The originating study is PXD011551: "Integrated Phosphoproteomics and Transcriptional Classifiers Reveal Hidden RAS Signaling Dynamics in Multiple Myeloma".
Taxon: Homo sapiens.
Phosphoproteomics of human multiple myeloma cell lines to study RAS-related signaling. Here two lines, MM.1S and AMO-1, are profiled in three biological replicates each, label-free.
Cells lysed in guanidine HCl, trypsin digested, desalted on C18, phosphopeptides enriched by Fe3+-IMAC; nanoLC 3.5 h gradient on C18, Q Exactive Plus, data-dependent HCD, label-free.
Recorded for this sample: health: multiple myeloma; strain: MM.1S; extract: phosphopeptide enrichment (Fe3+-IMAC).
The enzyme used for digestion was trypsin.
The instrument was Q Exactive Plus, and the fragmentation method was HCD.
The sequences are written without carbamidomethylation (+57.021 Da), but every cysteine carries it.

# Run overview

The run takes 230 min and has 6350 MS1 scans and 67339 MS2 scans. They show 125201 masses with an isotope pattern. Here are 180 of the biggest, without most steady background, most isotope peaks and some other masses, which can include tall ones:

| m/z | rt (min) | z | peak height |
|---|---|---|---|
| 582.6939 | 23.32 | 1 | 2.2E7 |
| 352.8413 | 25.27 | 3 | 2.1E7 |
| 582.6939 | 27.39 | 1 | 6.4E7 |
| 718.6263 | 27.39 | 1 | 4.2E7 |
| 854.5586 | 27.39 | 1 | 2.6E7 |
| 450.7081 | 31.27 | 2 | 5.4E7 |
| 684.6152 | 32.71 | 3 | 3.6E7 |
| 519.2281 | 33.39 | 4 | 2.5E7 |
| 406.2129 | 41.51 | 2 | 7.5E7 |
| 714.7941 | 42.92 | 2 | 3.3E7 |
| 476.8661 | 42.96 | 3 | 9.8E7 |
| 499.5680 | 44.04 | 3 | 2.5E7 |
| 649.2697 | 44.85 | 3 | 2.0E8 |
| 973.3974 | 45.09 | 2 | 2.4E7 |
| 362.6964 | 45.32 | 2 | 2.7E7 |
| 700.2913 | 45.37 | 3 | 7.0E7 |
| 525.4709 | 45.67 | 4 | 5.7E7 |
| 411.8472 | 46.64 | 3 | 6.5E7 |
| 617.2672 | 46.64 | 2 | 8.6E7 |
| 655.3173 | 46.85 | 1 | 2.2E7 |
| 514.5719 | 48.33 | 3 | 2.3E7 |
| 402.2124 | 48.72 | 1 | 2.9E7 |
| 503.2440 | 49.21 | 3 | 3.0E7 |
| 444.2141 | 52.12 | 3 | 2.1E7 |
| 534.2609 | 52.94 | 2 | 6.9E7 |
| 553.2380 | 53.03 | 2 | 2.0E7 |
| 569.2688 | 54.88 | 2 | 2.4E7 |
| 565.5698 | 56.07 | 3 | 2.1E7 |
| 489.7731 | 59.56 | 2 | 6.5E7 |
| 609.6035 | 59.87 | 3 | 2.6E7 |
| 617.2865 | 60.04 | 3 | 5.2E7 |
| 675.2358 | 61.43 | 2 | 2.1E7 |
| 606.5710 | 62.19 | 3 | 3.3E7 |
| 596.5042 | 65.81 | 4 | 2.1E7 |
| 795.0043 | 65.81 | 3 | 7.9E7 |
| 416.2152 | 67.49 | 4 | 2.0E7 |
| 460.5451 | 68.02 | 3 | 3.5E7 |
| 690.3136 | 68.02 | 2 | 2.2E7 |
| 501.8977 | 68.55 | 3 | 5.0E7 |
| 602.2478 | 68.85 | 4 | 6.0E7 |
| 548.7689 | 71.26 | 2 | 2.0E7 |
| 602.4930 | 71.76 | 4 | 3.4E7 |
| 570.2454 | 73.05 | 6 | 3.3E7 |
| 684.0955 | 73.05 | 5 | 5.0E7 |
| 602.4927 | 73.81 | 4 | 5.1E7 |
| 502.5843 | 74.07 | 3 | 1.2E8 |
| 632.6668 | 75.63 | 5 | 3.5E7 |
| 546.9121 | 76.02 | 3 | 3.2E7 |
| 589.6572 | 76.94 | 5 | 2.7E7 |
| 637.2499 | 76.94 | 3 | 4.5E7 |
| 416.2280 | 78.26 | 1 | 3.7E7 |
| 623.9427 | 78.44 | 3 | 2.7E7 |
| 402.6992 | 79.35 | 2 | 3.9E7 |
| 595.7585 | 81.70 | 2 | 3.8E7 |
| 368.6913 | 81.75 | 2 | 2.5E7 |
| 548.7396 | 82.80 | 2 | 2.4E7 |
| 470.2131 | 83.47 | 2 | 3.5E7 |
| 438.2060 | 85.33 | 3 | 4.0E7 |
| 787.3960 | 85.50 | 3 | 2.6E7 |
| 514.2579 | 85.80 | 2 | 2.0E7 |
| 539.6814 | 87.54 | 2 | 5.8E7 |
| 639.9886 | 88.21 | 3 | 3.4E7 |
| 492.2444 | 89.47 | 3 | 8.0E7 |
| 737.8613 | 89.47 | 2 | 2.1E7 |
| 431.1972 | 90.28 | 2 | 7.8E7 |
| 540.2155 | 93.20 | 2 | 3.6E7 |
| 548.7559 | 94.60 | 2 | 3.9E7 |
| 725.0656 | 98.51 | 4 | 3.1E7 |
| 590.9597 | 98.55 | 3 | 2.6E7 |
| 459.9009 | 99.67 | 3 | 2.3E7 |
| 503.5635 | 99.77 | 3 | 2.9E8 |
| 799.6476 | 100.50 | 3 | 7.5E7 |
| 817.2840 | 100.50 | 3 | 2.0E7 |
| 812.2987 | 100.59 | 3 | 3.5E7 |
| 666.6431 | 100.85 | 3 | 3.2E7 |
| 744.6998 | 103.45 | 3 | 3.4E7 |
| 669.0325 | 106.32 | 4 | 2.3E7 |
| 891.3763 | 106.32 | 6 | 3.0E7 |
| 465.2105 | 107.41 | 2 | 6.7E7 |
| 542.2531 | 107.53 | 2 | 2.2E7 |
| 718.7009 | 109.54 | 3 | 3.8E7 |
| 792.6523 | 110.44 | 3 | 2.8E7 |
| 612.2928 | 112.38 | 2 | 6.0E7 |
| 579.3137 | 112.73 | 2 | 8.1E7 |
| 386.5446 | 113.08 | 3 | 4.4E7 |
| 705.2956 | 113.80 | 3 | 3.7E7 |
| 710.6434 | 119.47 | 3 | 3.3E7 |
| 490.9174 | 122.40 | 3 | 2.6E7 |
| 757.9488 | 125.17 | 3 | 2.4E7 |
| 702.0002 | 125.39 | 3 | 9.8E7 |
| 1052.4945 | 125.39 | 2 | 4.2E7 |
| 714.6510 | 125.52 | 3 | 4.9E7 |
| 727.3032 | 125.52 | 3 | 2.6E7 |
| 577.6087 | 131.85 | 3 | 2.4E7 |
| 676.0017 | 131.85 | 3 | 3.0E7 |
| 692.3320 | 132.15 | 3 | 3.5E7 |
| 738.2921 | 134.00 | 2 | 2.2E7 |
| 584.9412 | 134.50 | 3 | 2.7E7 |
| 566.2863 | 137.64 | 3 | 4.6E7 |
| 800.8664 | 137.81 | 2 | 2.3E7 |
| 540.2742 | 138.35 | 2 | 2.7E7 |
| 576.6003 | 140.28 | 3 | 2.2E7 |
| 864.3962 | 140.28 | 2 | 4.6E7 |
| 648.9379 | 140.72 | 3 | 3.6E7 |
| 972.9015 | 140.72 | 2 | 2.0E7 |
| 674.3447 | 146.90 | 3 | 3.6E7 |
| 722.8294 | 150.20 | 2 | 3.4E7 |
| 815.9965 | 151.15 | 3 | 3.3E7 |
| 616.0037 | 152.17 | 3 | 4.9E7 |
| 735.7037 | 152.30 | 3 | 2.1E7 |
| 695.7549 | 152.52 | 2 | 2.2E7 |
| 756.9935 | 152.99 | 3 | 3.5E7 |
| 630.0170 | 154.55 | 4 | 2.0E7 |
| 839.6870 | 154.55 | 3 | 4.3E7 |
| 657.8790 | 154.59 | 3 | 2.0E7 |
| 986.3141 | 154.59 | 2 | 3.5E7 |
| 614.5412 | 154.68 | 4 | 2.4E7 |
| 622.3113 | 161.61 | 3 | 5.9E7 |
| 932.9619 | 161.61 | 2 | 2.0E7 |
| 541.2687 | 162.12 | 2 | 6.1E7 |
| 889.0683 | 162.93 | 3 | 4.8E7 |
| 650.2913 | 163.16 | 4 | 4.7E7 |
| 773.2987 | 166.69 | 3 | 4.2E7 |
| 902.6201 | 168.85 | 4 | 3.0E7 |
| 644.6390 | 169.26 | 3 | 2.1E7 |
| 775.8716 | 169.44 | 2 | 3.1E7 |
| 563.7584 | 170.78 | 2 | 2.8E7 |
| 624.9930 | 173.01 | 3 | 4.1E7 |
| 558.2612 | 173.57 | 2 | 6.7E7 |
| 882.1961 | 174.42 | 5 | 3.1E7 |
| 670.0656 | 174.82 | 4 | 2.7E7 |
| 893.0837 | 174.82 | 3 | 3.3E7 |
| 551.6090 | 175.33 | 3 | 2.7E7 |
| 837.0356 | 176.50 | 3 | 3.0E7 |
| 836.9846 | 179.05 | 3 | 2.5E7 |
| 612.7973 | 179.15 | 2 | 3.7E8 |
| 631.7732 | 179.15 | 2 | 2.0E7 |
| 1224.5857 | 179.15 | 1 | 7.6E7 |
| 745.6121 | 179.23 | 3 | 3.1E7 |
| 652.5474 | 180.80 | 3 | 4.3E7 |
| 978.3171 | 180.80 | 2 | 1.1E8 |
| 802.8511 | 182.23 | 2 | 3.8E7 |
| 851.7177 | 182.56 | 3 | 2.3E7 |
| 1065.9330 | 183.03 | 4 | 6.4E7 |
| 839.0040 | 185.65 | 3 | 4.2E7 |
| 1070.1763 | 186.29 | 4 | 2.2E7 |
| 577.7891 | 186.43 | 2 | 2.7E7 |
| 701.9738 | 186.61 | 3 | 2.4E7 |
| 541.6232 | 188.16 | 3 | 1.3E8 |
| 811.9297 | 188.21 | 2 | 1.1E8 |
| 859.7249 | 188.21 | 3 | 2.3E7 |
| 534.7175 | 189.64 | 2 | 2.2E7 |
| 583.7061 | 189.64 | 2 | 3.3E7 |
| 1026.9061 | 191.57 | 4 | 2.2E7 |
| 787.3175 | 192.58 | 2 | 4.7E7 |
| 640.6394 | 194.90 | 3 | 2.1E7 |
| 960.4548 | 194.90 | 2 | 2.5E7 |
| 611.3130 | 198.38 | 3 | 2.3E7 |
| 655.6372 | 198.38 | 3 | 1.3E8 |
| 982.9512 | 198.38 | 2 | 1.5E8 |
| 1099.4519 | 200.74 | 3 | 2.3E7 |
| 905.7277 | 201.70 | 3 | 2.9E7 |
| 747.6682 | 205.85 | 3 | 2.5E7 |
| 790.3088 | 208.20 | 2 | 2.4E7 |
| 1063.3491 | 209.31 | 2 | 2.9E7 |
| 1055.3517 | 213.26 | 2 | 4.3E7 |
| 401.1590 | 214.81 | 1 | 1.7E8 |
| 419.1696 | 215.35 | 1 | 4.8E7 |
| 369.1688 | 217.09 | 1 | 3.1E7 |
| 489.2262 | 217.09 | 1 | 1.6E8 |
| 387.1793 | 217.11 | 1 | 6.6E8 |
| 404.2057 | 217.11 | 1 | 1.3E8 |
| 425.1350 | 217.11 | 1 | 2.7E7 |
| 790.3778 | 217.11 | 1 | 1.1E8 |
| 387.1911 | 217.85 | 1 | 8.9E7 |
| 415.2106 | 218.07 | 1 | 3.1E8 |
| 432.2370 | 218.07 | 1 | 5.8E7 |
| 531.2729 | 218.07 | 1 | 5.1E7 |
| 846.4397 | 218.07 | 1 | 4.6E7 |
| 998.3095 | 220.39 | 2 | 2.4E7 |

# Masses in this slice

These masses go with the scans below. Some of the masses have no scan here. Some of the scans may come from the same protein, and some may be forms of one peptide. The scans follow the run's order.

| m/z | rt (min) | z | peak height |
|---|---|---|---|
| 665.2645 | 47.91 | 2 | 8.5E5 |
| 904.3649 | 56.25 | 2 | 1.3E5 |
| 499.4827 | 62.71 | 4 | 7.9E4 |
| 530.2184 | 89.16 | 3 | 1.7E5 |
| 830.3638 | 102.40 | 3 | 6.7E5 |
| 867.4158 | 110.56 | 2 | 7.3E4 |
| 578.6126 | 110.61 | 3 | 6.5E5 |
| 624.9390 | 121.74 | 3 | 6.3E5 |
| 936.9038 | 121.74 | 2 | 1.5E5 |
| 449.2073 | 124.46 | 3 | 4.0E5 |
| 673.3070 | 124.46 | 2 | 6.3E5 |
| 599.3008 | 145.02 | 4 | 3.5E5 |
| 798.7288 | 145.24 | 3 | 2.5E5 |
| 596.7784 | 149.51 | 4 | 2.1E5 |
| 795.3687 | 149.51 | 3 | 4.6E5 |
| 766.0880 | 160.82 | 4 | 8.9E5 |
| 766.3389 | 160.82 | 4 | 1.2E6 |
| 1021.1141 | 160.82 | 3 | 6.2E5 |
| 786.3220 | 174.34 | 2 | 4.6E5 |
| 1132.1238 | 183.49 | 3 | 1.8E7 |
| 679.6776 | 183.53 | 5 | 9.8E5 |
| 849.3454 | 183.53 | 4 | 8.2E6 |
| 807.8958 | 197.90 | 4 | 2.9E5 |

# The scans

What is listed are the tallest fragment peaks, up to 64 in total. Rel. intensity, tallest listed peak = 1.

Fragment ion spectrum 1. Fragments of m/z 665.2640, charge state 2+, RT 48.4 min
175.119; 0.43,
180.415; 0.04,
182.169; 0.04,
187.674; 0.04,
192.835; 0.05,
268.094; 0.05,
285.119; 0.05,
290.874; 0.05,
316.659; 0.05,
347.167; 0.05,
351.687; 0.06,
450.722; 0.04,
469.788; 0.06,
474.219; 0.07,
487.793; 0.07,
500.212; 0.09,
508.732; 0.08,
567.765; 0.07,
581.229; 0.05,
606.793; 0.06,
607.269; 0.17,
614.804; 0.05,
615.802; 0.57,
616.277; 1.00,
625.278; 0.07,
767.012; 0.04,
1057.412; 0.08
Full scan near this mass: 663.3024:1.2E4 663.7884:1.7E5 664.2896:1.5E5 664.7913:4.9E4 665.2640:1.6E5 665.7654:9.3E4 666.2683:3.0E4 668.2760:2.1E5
Suggested sequence: no peptide assigned

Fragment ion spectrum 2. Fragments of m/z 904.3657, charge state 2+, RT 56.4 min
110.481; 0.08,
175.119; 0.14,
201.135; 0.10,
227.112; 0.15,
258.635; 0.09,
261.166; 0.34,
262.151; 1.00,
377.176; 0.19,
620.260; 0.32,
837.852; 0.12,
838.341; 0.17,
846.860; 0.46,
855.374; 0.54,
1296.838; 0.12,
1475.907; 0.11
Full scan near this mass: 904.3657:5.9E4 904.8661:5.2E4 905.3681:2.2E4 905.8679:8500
Suggested sequence: SRS[Phospho]RDDLYDQDDSR (tentative); or S[Phospho]RSRDDLYDQDDSR (speculative); or SRSRDDLY[Phospho]DQDDSR (speculative)
Localization is not certain.
Source protein: Lipolysis-stimulated lipoprotein receptor (LSR, Q86X29)
Fragment assignments (best match): y1 at 175.12 | b2-NH3 at 227.11 | y2 at 262.15 | y3 at 377.18 | y5 at 620.26 | precursor-H3PO4++ at 855.37

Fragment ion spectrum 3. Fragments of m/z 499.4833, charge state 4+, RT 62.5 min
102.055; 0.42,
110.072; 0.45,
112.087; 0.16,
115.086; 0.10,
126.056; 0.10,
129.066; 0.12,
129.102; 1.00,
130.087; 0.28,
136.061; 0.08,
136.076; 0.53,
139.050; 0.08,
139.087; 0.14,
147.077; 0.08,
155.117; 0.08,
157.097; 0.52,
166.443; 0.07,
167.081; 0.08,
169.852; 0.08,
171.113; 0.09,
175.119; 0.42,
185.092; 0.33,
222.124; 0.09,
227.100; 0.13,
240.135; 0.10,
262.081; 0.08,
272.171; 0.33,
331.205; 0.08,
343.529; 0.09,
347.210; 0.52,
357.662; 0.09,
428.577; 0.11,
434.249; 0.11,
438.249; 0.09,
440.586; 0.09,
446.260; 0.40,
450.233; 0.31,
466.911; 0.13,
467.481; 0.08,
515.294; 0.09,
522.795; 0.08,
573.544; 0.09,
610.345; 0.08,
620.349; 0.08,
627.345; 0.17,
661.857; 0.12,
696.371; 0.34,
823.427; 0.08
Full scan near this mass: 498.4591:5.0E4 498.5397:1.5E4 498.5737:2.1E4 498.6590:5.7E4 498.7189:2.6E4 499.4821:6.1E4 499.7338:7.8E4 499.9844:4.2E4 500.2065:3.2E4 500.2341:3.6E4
Suggested sequence: SPSSESS[Phospho]PQHPTPPARPR (fair); or S[Phospho]PSSESSPQHPTPPARPR (speculative); or SPSS[Phospho]ESSPQHPTPPARPR (speculative); or SPS[Phospho]SESSPQHPTPPARPR (speculative)
Localization is not certain.
Source protein: Dual specificity mitogen-activated protein kinase kinase 7 (MAP2K7, O14733)
Fragment assignments (best match): Imm-E at 102.06 | Imm-H at 110.07 | Imm-R-NH3 at 112.09 | a2 at 157.10 | b2-H2O at 167.08 | y1 at 175.12 | b2 at 185.09 | y2 at 272.17 | y9+++ at 343.53 | y6++ at 347.21 | y8++ at 446.26 | PTPPAR internal at 620.35 | y11++ at 627.35 | y12-H3PO4++ at 661.86

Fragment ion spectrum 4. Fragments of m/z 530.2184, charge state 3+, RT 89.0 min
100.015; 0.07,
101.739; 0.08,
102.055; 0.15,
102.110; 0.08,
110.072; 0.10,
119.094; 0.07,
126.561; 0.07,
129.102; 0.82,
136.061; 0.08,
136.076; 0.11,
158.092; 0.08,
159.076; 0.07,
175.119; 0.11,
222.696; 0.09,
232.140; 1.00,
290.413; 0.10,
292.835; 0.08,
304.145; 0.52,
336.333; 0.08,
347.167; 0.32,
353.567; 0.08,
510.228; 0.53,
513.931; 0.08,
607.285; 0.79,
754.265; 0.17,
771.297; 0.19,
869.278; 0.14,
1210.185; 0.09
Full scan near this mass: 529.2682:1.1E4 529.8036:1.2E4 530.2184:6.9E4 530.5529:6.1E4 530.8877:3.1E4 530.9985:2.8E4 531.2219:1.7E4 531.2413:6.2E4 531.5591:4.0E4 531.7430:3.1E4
Suggested sequence: DNGS[Phospho]RSGDLPYDGR (tentative); or DNGSRS[Phospho]GDLPYDGR (tentative)
Localization is not certain.
Source protein: Lipolysis-stimulated lipoprotein receptor (LSR, Q86X29)
Fragment assignments (best match): Imm-Y at 136.08 | y1-NH3 at 158.09 | y1 at 175.12 | y2 at 232.14 | y5++ at 304.15 | y3 at 347.17 | y4 at 510.23 | y5 at 607.29 | b8-H3PO4 at 771.30 | b8 at 869.28

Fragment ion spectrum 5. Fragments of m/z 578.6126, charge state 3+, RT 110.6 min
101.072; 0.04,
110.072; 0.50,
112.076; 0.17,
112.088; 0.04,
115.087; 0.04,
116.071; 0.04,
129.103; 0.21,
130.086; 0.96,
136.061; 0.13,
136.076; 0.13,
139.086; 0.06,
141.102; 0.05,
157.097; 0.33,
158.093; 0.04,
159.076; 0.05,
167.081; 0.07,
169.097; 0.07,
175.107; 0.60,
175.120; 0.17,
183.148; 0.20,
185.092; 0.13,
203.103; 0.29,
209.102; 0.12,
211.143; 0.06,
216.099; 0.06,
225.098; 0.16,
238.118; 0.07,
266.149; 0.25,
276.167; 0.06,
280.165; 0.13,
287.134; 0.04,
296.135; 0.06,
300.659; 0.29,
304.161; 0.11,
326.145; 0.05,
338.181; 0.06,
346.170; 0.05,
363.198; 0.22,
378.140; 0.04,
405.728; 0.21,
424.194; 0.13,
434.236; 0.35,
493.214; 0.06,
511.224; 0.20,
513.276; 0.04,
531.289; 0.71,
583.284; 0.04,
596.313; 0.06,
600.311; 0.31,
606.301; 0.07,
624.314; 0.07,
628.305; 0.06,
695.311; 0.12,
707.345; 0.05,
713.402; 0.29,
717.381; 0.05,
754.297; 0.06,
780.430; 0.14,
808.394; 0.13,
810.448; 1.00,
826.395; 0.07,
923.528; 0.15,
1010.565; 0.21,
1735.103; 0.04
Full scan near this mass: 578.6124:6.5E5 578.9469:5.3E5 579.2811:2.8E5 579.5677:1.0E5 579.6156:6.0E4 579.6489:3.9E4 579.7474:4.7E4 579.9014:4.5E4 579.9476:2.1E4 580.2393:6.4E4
Suggested sequence: TTSQAHSLPLS[Phospho]PASTR (firm)
Source protein: Nuclear factor NF-kappa-B p105 subunit (NFKB1, P19838)
Fragment assignments: Imm-Q at 101.07 | Imm-H at 110.07 | Imm-R-NH3 at 112.09 | PA-CO internal at 141.10 | y1-NH3 at 158.09 | AS internal at 159.08 | PA internal at 169.10 | a2 at 175.11 | y1 at 175.12 | LP-CO internal at 183.15 | b2-H2O at 185.09 | b2 at 203.10 | AH internal at 209.10 | LP internal at 211.14 | SQ internal at 216.10 | HS internal at 225.10 | y5++ at 266.15 | y2 at 276.17 | SQA internal at 287.13 | AHS internal at 296.14 | y6-H3PO4++ at 300.66 | HSL internal at 338.18 | y3-NH3 at 346.17 | y3 at 363.20 | PLS[Phospho] internal at 378.14 | y8-H3PO4++ at 405.73 | SQAH internal at 424.19 | y4 at 434.24 | y5-H2O at 513.28 | y5 at 531.29 | y6-H3PO4 at 600.31 | b7-H2O at 695.31 | y7-H3PO4 at 713.40 | y14-H3PO4++ at 717.38 | b8-H2O at 808.39 | y8-H3PO4 at 810.45 | b8 at 826.40 | y9-H3PO4 at 923.53 | y10-H3PO4 at 1010.57

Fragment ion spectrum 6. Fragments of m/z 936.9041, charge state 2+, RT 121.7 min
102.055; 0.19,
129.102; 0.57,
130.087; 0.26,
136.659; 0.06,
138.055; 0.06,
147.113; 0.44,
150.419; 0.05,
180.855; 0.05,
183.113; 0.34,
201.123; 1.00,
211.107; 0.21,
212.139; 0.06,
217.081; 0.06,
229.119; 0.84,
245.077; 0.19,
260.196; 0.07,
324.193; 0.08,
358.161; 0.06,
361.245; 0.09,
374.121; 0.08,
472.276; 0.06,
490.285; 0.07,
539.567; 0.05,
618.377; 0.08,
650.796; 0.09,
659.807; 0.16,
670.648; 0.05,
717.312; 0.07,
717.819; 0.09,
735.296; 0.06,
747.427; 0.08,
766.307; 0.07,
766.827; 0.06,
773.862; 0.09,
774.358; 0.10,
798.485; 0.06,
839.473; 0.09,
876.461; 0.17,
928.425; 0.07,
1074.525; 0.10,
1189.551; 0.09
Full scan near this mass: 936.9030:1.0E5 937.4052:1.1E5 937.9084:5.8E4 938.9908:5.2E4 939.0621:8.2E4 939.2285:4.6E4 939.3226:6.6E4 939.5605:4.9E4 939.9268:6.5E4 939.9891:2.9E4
Suggested sequence: EVLDEDT[Phospho]DEEKETLK (firm)
Source protein: Rab GTPase-activating protein 1 (RABGAP1, Q9Y3P9)
Fragment assignments: a1 at 102.06 | y1-H2O at 129.10 | y1-NH3 at 130.09 | y1 at 147.11 | a2 at 201.12 | b2-H2O at 211.11 | DE-CO internal at 217.08 | b2 at 229.12 | DE internal at 245.08 | y2 at 260.20 | b3-H2O at 324.19 | LDE internal at 358.16 | y3 at 361.25 | DEE internal at 374.12 | y4-H2O at 472.28 | y4 at 490.29 | y5 at 618.38 | y11-H3PO4++ at 659.81 | y12-H3PO4++ at 717.31 | y12-H3PO4++ isotope at 717.82 | y6 at 747.43 | y12++ at 766.31 | y13-H3PO4++ at 773.86 | y13-H3PO4++ isotope at 774.36 | y7 at 876.46 | y9-H3PO4 at 1074.53 | y10-H3PO4 at 1189.55

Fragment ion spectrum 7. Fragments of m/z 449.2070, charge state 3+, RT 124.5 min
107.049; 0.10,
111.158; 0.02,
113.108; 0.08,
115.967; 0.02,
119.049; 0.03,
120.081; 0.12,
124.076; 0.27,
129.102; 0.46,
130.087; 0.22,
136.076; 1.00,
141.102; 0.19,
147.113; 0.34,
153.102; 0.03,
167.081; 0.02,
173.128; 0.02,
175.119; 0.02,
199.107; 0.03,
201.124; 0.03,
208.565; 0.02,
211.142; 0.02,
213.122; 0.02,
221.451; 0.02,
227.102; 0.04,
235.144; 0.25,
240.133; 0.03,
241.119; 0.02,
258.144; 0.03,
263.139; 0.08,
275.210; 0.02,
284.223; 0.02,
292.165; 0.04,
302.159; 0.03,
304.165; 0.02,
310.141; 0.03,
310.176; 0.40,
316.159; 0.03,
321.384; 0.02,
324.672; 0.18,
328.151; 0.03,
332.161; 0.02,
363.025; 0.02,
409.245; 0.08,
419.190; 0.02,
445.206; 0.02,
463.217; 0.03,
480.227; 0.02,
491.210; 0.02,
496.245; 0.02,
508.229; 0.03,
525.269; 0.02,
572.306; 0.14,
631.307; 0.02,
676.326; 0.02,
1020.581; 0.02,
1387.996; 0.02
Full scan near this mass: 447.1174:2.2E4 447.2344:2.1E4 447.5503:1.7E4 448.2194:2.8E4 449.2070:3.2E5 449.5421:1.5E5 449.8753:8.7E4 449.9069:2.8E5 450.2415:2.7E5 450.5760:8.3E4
Suggested sequence: KESYS[Phospho]VYVYK (good); or KES[Phospho]YSVYVYK (speculative)
Localization is not certain.
Source protein: Histone H2B type 1-H (H2BC9, Q93079) (or a close relative)
Fragment assignments (best match): y1-H2O at 129.10 | y1-NH3 at 130.09 | Imm-Y at 136.08 | y1 at 147.11 | VY-CO internal at 235.14 | b2-H2O at 240.13 | b2-NH3 at 241.12 | b2 at 258.14 | VY internal at 263.14 | y2-H2O at 292.17 | y2 at 310.18 | b3-NH3 at 328.15 | y3 at 409.25 | b4-NH3 at 491.21 | VYVY internal at 525.27 | y4 at 572.31 | b6-H3PO4 at 676.33

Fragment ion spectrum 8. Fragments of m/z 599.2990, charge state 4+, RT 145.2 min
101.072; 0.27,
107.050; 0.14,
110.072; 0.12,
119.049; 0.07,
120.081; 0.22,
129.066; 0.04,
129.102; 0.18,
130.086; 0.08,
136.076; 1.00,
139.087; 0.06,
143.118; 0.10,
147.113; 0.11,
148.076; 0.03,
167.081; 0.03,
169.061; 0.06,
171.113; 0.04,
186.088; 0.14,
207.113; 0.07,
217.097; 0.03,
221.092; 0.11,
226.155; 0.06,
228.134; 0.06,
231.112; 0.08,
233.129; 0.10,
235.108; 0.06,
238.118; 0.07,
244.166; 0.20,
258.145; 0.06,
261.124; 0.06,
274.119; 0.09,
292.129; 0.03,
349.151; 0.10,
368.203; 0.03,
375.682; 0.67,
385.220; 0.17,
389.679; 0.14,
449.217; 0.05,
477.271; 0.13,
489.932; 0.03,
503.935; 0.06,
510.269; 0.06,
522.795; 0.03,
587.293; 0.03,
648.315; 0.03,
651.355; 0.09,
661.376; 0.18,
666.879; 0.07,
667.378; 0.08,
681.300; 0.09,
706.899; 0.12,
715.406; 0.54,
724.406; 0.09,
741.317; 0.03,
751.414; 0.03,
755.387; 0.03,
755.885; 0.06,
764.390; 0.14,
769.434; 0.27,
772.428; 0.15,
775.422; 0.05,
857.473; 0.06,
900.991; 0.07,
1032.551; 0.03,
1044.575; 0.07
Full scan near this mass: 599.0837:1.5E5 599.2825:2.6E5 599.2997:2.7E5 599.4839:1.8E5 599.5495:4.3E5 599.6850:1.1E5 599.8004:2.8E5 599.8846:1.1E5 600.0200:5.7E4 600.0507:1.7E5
Suggested sequence: YGQFSGLNPGGRPIT[Phospho]PPRNSAK (good)
Source protein: Serine/threonine-protein phosphatase PP1-alpha catalytic subunit (PPP1CA, P62136)
Fragment assignments: Imm-Q at 101.07 | Imm-F at 120.08 | y1-H2O at 129.10 | y1-NH3 at 130.09 | Imm-Y at 136.08 | GL-CO internal at 143.12 | y1 at 147.11 | GL internal at 171.11 | GQ internal at 186.09 | FS-CO internal at 207.11 | FS-H2O internal at 217.10 | b2 at 221.09 | LN internal at 228.13 | FS internal at 235.11 | SGL internal at 258.15 | FSG-H2O internal at 274.12 | FSG internal at 292.13 | b3 at 349.15 | PRN internal at 368.20 | y7++ at 385.22 | y13-H3PO4++ at 666.88 | y13-H3PO4++ isotope at 667.38 | y14-H3PO4++ at 715.41 | y7-H2O at 751.41 | y14-H2O++ at 755.39 | y14-NH3++ at 755.89 | y14++ at 764.39 | y7 at 769.43 | y15-H3PO4++ at 772.43 | y17-H3PO4++ at 857.47 | y18-H3PO4++ at 900.99

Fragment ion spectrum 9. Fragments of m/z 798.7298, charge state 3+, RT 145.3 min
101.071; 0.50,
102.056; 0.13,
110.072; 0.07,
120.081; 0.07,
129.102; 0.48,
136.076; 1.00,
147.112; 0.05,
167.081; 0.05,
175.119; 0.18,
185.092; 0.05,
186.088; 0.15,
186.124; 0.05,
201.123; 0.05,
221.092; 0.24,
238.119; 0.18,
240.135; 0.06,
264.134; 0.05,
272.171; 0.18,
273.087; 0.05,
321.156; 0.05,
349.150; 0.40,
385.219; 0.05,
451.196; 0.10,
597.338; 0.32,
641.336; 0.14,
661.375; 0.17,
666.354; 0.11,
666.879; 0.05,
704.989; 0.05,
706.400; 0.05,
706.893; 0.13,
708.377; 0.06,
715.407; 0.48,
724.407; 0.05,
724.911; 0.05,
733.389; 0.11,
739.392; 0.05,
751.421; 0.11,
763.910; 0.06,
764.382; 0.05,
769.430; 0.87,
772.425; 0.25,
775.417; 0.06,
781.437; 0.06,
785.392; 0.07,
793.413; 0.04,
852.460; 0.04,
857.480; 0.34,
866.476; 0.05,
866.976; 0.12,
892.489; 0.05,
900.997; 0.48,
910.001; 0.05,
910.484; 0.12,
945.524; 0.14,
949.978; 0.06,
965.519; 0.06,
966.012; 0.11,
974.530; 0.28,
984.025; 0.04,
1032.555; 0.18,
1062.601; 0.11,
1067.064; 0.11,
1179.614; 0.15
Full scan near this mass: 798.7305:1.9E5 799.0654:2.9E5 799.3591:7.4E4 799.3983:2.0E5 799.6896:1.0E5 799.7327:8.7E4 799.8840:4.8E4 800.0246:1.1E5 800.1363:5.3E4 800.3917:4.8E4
The same neutral mass as scan 8, in a different charge state and at about the same time. The peaks in common include that scan's b2, b3, y1, y7, y7++ and y14++.
Suggested sequence: YGQFSGLNPGGRPIT[Phospho]PPRNSAK (firm)
Source protein: Serine/threonine-protein phosphatase PP1-alpha catalytic subunit (PPP1CA, P62136)
Fragment assignments: Imm-Q at 101.07 | Imm-F at 120.08 | y1-H2O at 129.10 | Imm-Y at 136.08 | y1 at 147.11 | GQ internal at 186.09 | y2-NH3 at 201.12 | b2 at 221.09 | a3 at 321.16 | b3 at 349.15 | y7++ at 385.22 | y13-H3PO4++ at 666.88 | y14-H3PO4++ at 715.41 | y7-H2O at 751.42 | y14++ at 764.38 | y7 at 769.43 | y15-H3PO4++ at 772.43 | y8-H3PO4 at 852.46 | y17-H3PO4++ at 857.48 | y18-H3PO4++ at 901.00 | y18++ at 949.98 | y19-H3PO4++ at 974.53 | y10-H3PO4 at 1062.60 | y21-H3PO4++ at 1067.06

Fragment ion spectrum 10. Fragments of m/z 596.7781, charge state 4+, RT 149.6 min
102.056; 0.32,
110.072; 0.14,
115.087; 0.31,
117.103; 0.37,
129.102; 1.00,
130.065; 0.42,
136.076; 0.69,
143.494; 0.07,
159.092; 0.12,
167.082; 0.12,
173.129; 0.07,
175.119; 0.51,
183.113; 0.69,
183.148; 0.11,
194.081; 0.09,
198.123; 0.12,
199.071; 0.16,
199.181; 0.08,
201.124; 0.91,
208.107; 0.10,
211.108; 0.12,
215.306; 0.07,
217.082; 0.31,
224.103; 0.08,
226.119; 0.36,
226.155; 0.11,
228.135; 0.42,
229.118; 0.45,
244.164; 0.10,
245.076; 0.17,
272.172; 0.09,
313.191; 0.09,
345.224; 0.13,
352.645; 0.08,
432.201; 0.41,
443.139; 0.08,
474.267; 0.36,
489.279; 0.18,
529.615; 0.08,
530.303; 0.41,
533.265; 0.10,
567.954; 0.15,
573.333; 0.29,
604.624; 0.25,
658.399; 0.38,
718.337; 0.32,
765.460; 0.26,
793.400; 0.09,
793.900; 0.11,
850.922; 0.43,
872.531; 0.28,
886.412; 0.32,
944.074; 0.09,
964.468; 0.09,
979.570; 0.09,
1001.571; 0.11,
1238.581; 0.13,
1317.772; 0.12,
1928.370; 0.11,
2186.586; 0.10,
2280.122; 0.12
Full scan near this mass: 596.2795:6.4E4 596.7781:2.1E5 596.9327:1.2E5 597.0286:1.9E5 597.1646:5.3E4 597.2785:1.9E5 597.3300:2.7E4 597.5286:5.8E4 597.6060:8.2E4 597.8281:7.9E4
Relative to scan 6, this peptide measures about 511.29 Da heavier. The peaks in common include that scan's b2. Shifted by that mass: scan 6's y1 to 658.40 (y5 here), y3 to 872.53 (y7 here), y4 to 1001.57 (y8 here).
Suggested sequence: EVLDEDT[Phospho]DEEKETLKNQLR (good)
Source protein: Rab GTPase-activating protein 1 (RABGAP1, Q9Y3P9)
Fragment assignments: a1 at 102.06 | y1 at 175.12 | a2 at 201.12 | b2-H2O at 211.11 | b2 at 229.12 | y4 at 530.30 | y5 at 658.40 | y14-H3PO4++ at 850.92 | y7 at 872.53 | y8 at 1001.57

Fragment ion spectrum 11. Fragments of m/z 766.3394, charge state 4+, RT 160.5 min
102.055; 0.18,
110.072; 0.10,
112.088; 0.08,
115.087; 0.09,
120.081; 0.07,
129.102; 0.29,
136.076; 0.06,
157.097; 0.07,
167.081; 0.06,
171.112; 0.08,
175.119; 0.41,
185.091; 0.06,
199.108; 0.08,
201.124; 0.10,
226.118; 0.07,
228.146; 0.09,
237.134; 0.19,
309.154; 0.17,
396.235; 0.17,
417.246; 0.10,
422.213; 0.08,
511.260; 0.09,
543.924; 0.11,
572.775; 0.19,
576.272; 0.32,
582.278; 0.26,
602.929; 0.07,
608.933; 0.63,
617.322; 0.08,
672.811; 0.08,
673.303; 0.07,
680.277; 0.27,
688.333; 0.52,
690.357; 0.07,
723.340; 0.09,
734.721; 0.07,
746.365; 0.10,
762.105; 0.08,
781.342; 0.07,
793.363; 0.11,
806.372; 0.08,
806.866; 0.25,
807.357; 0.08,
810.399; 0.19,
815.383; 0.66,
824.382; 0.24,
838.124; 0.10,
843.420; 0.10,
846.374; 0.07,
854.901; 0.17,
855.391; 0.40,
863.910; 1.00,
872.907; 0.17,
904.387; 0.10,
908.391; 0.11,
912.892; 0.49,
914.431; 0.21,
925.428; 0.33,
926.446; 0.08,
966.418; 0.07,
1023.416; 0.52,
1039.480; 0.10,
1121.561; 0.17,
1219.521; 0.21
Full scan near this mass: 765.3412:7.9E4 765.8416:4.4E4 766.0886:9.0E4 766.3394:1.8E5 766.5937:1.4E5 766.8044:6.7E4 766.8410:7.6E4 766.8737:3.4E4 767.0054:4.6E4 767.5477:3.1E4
Suggested sequence: ARS[Phospho]VDALDDLTPPSTAESGSRS[Phospho]PTSNGGR selected as M+1 (tentative); or ARS[Phospho]VDALDDLTPPSTAES[Phospho]GSRSPTSNGGR selected as M+1 (speculative); or ARS[Phospho]VDALDDLTPPSTAESGS[Phospho]RSPTSNGGR selected as M+1 (speculative)
Localization is not certain.
Source protein: Lipolysis-stimulated lipoprotein receptor (LSR, Q86X29)
Fragment assignments (best match): Imm-E at 102.06 | Imm-R-NH3 at 112.09 | PS-CO internal at 157.10 | PS-H2O internal at 167.08 | TP-CO internal at 171.11 | y1 at 175.12 | PS internal at 185.09 | TP internal at 199.11 | b2 at 228.15 | b4-H3PO4 at 396.24 | b5-H3PO4 at 511.26 | y12-H3PO4++ at 572.78 | y18+++ at 608.93 | y14-H3PO4++ at 672.81 | b6 at 680.28 | y7 at 688.33 | y15-H3PO4++ at 723.34 | b7 at 793.36 | y17-H3PO4++ at 815.38 | y18-H3PO4++ at 863.91 | y18-NH3++ at 904.39 | b8 at 908.39 | y18++ at 912.89 | y19-H3PO4++ at 914.43 | b9-H3PO4 at 925.43 | b9 at 1023.42

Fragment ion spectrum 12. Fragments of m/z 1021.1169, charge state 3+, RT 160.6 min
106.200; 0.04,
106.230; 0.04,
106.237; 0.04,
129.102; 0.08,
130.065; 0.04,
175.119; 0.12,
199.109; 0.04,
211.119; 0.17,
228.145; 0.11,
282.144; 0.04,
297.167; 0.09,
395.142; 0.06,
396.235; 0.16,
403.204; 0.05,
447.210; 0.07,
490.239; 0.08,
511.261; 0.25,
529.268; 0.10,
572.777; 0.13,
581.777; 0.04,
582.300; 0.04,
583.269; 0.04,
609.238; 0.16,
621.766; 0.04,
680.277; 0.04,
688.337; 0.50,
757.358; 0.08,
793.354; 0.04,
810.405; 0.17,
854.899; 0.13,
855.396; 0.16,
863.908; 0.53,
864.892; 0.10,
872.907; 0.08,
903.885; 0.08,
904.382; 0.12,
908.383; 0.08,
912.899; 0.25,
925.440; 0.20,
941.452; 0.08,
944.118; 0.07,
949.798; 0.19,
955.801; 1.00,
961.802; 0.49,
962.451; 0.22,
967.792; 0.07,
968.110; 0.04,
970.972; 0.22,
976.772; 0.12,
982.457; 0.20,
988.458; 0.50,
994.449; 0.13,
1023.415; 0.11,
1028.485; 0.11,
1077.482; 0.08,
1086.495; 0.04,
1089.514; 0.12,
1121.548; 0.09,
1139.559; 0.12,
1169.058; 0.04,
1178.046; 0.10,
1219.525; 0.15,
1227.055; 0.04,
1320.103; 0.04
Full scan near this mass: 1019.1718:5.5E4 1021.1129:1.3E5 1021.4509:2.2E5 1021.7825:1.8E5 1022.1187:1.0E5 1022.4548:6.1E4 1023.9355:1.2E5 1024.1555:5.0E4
Suggested sequence: ARS[Phospho]VDALDDLTPPSTAESGSRS[Phospho]PTSNGGR (good)
Source protein: Lipolysis-stimulated lipoprotein receptor (LSR, Q86X29)
Fragment assignments: y1 at 175.12 | TP internal at 199.11 | b2-NH3 at 211.12 | b2 at 228.15 | PPS internal at 282.14 | b3-H3PO4 at 297.17 | b3 at 395.14 | b4-H3PO4 at 396.24 | y4 at 403.20 | y5 at 490.24 | b5-H3PO4 at 511.26 | y12-H3PO4++ at 572.78 | b6-H3PO4 at 582.30 | PPSTAE internal at 583.27 | b5 at 609.24 | y12++ at 621.77 | b6 at 680.28 | y7 at 688.34 | y8-H3PO4 at 757.36 | b7 at 793.35 | b8-H3PO4 at 810.41 | y18-H3PO4++ at 863.91 | y18-H2O++ at 903.89 | y18-NH3++ at 904.38 | b8 at 908.38 | y18++ at 912.90 | b9-H3PO4 at 925.44 | y20-H3PO4++ at 970.97 | precursor-H3PO4+++ at 988.46 | b9 at 1023.42 | y21-H3PO4++ at 1028.49 | y21++ at 1077.48 | b11-H3PO4 at 1139.56 | b11-H2O at 1219.53 | y24++ at 1227.06

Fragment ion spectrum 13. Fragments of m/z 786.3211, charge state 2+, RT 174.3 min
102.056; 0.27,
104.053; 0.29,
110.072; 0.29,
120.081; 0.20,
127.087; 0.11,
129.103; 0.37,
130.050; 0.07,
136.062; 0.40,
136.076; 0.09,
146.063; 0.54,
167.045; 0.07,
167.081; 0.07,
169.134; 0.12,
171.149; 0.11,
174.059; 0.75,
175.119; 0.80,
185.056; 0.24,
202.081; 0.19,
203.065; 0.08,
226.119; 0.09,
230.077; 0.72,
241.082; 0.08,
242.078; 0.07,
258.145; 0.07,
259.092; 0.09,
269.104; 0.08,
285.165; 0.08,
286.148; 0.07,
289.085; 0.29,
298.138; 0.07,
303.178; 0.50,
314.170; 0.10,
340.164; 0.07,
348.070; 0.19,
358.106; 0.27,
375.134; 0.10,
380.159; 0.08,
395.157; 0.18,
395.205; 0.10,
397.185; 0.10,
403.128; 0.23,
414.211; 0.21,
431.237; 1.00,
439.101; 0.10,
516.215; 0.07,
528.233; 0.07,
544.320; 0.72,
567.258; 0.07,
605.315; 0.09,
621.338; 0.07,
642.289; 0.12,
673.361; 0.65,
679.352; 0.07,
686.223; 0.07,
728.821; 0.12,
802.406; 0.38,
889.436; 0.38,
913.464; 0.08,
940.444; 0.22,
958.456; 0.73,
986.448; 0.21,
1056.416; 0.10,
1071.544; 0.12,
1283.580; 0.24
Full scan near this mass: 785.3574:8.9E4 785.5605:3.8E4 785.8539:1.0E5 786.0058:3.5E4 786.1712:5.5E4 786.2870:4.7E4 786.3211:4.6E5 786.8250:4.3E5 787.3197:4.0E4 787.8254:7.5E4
Suggested sequence: [Acetyl]-MDNLS[Phospho]SEEIQQR (firm)
Source protein: Synaptosomal-associated protein 23 (SNAP23, O00161)
Fragment assignments: Imm-E at 102.06 | Imm-M at 104.05 | a1 at 146.06 | b1 at 174.06 | y1 at 175.12 | DN-CO internal at 202.08 | DN internal at 230.08 | EE-H2O internal at 241.08 | EE internal at 259.09 | y2-H2O at 285.17 | y2-NH3 at 286.15 | b2 at 289.09 | y2 at 303.18 | a3 at 375.13 | b3 at 403.13 | y3-NH3 at 414.21 | y3 at 431.24 | b4 at 516.22 | y4 at 544.32 | y10++ at 642.29 | y5 at 673.36 | y6 at 802.41 | y7 at 889.44 | y8-H3PO4 at 958.46 | y9-H3PO4 at 1071.54

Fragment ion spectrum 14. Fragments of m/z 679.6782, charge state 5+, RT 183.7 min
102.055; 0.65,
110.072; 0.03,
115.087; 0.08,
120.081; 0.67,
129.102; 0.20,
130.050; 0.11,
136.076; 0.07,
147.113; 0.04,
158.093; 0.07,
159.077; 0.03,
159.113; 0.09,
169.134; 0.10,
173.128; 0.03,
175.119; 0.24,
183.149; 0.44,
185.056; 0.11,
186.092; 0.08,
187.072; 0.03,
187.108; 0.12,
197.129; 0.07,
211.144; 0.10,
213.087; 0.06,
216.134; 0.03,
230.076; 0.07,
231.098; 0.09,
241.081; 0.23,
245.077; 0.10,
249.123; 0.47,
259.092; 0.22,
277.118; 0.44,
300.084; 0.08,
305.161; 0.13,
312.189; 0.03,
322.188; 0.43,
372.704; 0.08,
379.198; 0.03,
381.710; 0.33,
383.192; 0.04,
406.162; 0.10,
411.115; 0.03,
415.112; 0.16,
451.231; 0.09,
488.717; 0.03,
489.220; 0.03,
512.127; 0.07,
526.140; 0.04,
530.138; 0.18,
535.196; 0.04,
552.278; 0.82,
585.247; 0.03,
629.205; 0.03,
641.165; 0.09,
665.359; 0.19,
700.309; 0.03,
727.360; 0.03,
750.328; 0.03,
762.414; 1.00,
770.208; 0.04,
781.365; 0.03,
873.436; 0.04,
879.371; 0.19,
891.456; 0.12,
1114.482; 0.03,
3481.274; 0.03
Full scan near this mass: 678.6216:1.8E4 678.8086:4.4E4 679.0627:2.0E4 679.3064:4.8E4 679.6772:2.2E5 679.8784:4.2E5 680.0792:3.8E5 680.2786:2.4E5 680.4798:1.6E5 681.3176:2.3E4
Suggested sequence: FEEESKEPVADEEEEDS[Phospho]DDDVEPITEFR (good)
Source protein: Methylosome subunit pICln (CLNS1A, P54105)
Fragment assignments: Imm-E at 102.06 | Imm-F at 120.08 | y1-NH3 at 158.09 | AD-CO internal at 159.08 | PV-CO internal at 169.13 | y1 at 175.12 | PI-CO internal at 183.15 | AD internal at 187.07 | PV internal at 197.13 | PI internal at 211.14 | TE-H2O internal at 213.09 | SK internal at 216.13 | TE internal at 231.10 | EE-H2O internal at 241.08 | DE internal at 245.08 | a2 at 249.12 | EE internal at 259.09 | b2 at 277.12 | y2-NH3 at 305.16 | PIT internal at 312.19 | y2 at 322.19 | y6-H2O++ at 372.70 | y6++ at 381.71 | PVAD internal at 383.19 | b3 at 406.16 | y3 at 451.23 | b8++ at 488.72 | b8++ isotope at 489.22 | y4 at 552.28 | y5 at 665.36 | b6 at 750.33 | y6 at 762.41 | b7 at 879.37 | y7 at 891.46

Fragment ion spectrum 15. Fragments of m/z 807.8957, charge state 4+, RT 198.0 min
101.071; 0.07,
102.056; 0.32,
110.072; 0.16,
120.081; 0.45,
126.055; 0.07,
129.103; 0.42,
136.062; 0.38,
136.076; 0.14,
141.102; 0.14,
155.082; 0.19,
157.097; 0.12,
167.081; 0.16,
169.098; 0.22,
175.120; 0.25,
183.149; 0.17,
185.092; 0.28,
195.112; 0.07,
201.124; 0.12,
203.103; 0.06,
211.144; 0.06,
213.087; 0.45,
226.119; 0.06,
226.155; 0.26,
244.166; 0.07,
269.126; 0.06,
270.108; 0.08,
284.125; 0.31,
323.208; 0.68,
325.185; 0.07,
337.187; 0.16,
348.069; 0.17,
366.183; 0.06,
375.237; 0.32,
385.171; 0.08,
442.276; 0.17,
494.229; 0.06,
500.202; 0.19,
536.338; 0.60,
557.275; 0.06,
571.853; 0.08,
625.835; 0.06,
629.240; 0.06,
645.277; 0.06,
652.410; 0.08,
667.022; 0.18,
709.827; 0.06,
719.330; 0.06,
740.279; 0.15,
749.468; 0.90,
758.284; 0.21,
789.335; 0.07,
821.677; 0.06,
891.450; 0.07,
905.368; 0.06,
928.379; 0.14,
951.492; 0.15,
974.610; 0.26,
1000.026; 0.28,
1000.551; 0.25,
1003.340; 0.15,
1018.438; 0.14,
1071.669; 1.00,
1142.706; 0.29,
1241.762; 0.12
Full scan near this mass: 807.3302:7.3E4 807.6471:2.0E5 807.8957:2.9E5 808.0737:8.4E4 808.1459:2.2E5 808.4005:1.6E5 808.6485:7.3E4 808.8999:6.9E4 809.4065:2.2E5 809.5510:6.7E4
Suggested sequence: TTGMS[Phospho]QSTELLPDATDEEVAPPKPPLPGIR selected as M+1 (tentative); or TTGMSQS[Phospho]TELLPDATDEEVAPPKPPLPGIR selected as M+1 (speculative); or TTGMSQST[Phospho]ELLPDATDEEVAPPKPPLPGIR selected as M+1 (speculative)
Localization is not certain.
Source protein: Rap guanine nucleotide exchange factor 1 (RAPGEF1, Q13905), if the peptide is right
Fragment assignments (best match): Imm-Q at 101.07 | Imm-E at 102.06 | AP-CO internal at 141.10 | PG internal at 155.08 | AP internal at 169.10 | y1 at 175.12 | LP-CO internal at 183.15 | b2-H2O at 185.09 | PP internal at 195.11 | b2 at 203.10 | LP internal at 211.14 | PD internal at 213.09 | PK internal at 226.16 | PDA internal at 284.13 | PPK internal at 323.21 | y7++ at 375.24 | PDAT internal at 385.17 | y4 at 442.28 | y10++ at 536.34 | y11++ at 571.85 | PDATDE internal at 629.24 | y6 at 652.41 | y19+++ at 667.02 | y7 at 749.47 | b9-H3PO4 at 905.37 | y18++ at 951.49 | y9 at 974.61 | y19++ at 1000.03 | b9 at 1003.34 | b10-H3PO4 at 1018.44 | y10 at 1071.67 | y11 at 1142.71 | y12 at 1241.76

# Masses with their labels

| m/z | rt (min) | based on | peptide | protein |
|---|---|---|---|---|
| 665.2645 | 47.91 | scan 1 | unknown | - |
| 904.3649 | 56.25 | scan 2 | SRS[Phospho]RDDLYDQDDSR (site uncertain) | LSR |
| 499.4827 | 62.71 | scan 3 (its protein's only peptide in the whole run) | SPSSESS[Phospho]PQHPTPPARPR (site uncertain) | MAP2K7 (rests on one peptide) |
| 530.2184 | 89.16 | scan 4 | DNGS[Phospho]RSGDLPYDGR (site uncertain) | LSR |
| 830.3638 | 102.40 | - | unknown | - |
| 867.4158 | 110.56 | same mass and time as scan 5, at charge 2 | TTSQAHSLPLS[Phospho]PASTR | NFKB1 |
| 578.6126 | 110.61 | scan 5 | TTSQAHSLPLS[Phospho]PASTR | NFKB1 |
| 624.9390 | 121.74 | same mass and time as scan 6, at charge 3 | EVLDEDT[Phospho]DEEKETLK | RABGAP1 |
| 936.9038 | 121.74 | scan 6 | EVLDEDT[Phospho]DEEKETLK | RABGAP1 |
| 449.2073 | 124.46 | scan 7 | KESYS[Phospho]VYVYK (site uncertain) | H2BC9 (or a close relative) |
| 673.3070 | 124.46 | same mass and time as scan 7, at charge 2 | KESYS[Phospho]VYVYK (site uncertain) | H2BC9 (or a close relative) |
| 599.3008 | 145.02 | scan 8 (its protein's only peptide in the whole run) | YGQFSGLNPGGRPIT[Phospho]PPRNSAK | PPP1CA (rests on one peptide) |
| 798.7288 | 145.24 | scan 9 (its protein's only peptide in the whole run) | YGQFSGLNPGGRPIT[Phospho]PPRNSAK | PPP1CA (rests on one peptide) |
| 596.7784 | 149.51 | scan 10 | EVLDEDT[Phospho]DEEKETLKNQLR | RABGAP1 |
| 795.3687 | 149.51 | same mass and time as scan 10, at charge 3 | EVLDEDT[Phospho]DEEKETLKNQLR | RABGAP1 |
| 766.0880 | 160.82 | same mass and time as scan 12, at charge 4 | ARS[Phospho]VDALDDLTPPSTAESGSRS[Phospho]PTSNGGR | LSR |
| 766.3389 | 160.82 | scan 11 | ARS[Phospho]VDALDDLTPPSTAESGSRS[Phospho]PTSNGGR selected as M+1 (site uncertain) | LSR |
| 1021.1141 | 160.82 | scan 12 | ARS[Phospho]VDALDDLTPPSTAESGSRS[Phospho]PTSNGGR | LSR |
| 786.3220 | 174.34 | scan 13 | [Acetyl]-MDNLS[Phospho]SEEIQQR | SNAP23 |
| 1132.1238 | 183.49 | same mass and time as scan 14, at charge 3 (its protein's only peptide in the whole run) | FEEESKEPVADEEEEDS[Phospho]DDDVEPITEFR | CLNS1A (rests on one peptide) |
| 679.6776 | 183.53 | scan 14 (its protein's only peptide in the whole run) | FEEESKEPVADEEEEDS[Phospho]DDDVEPITEFR | CLNS1A (rests on one peptide) |
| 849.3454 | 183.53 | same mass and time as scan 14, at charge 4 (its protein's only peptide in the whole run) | FEEESKEPVADEEEEDS[Phospho]DDDVEPITEFR | CLNS1A (rests on one peptide) |
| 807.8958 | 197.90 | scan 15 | TTGMS[Phospho]QSTELLPDATDEEVAPPKPPLPGIR selected as M+1 (uncertain) | RAPGEF1, if the peptide is right |

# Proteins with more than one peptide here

- Scans 2, 4, 11 and 12: 3 peptides of Lipolysis-stimulated lipoprotein receptor (LSR, Q86X29). These scans cover residues 491-519, 528-541 and 576-589 of its 649 residues.
- Scans 6 and 10: 2 peptides of Rab GTPase-activating protein 1 (RABGAP1, Q9Y3P9). These scans cover residues 990-1008 of its 1069 residues.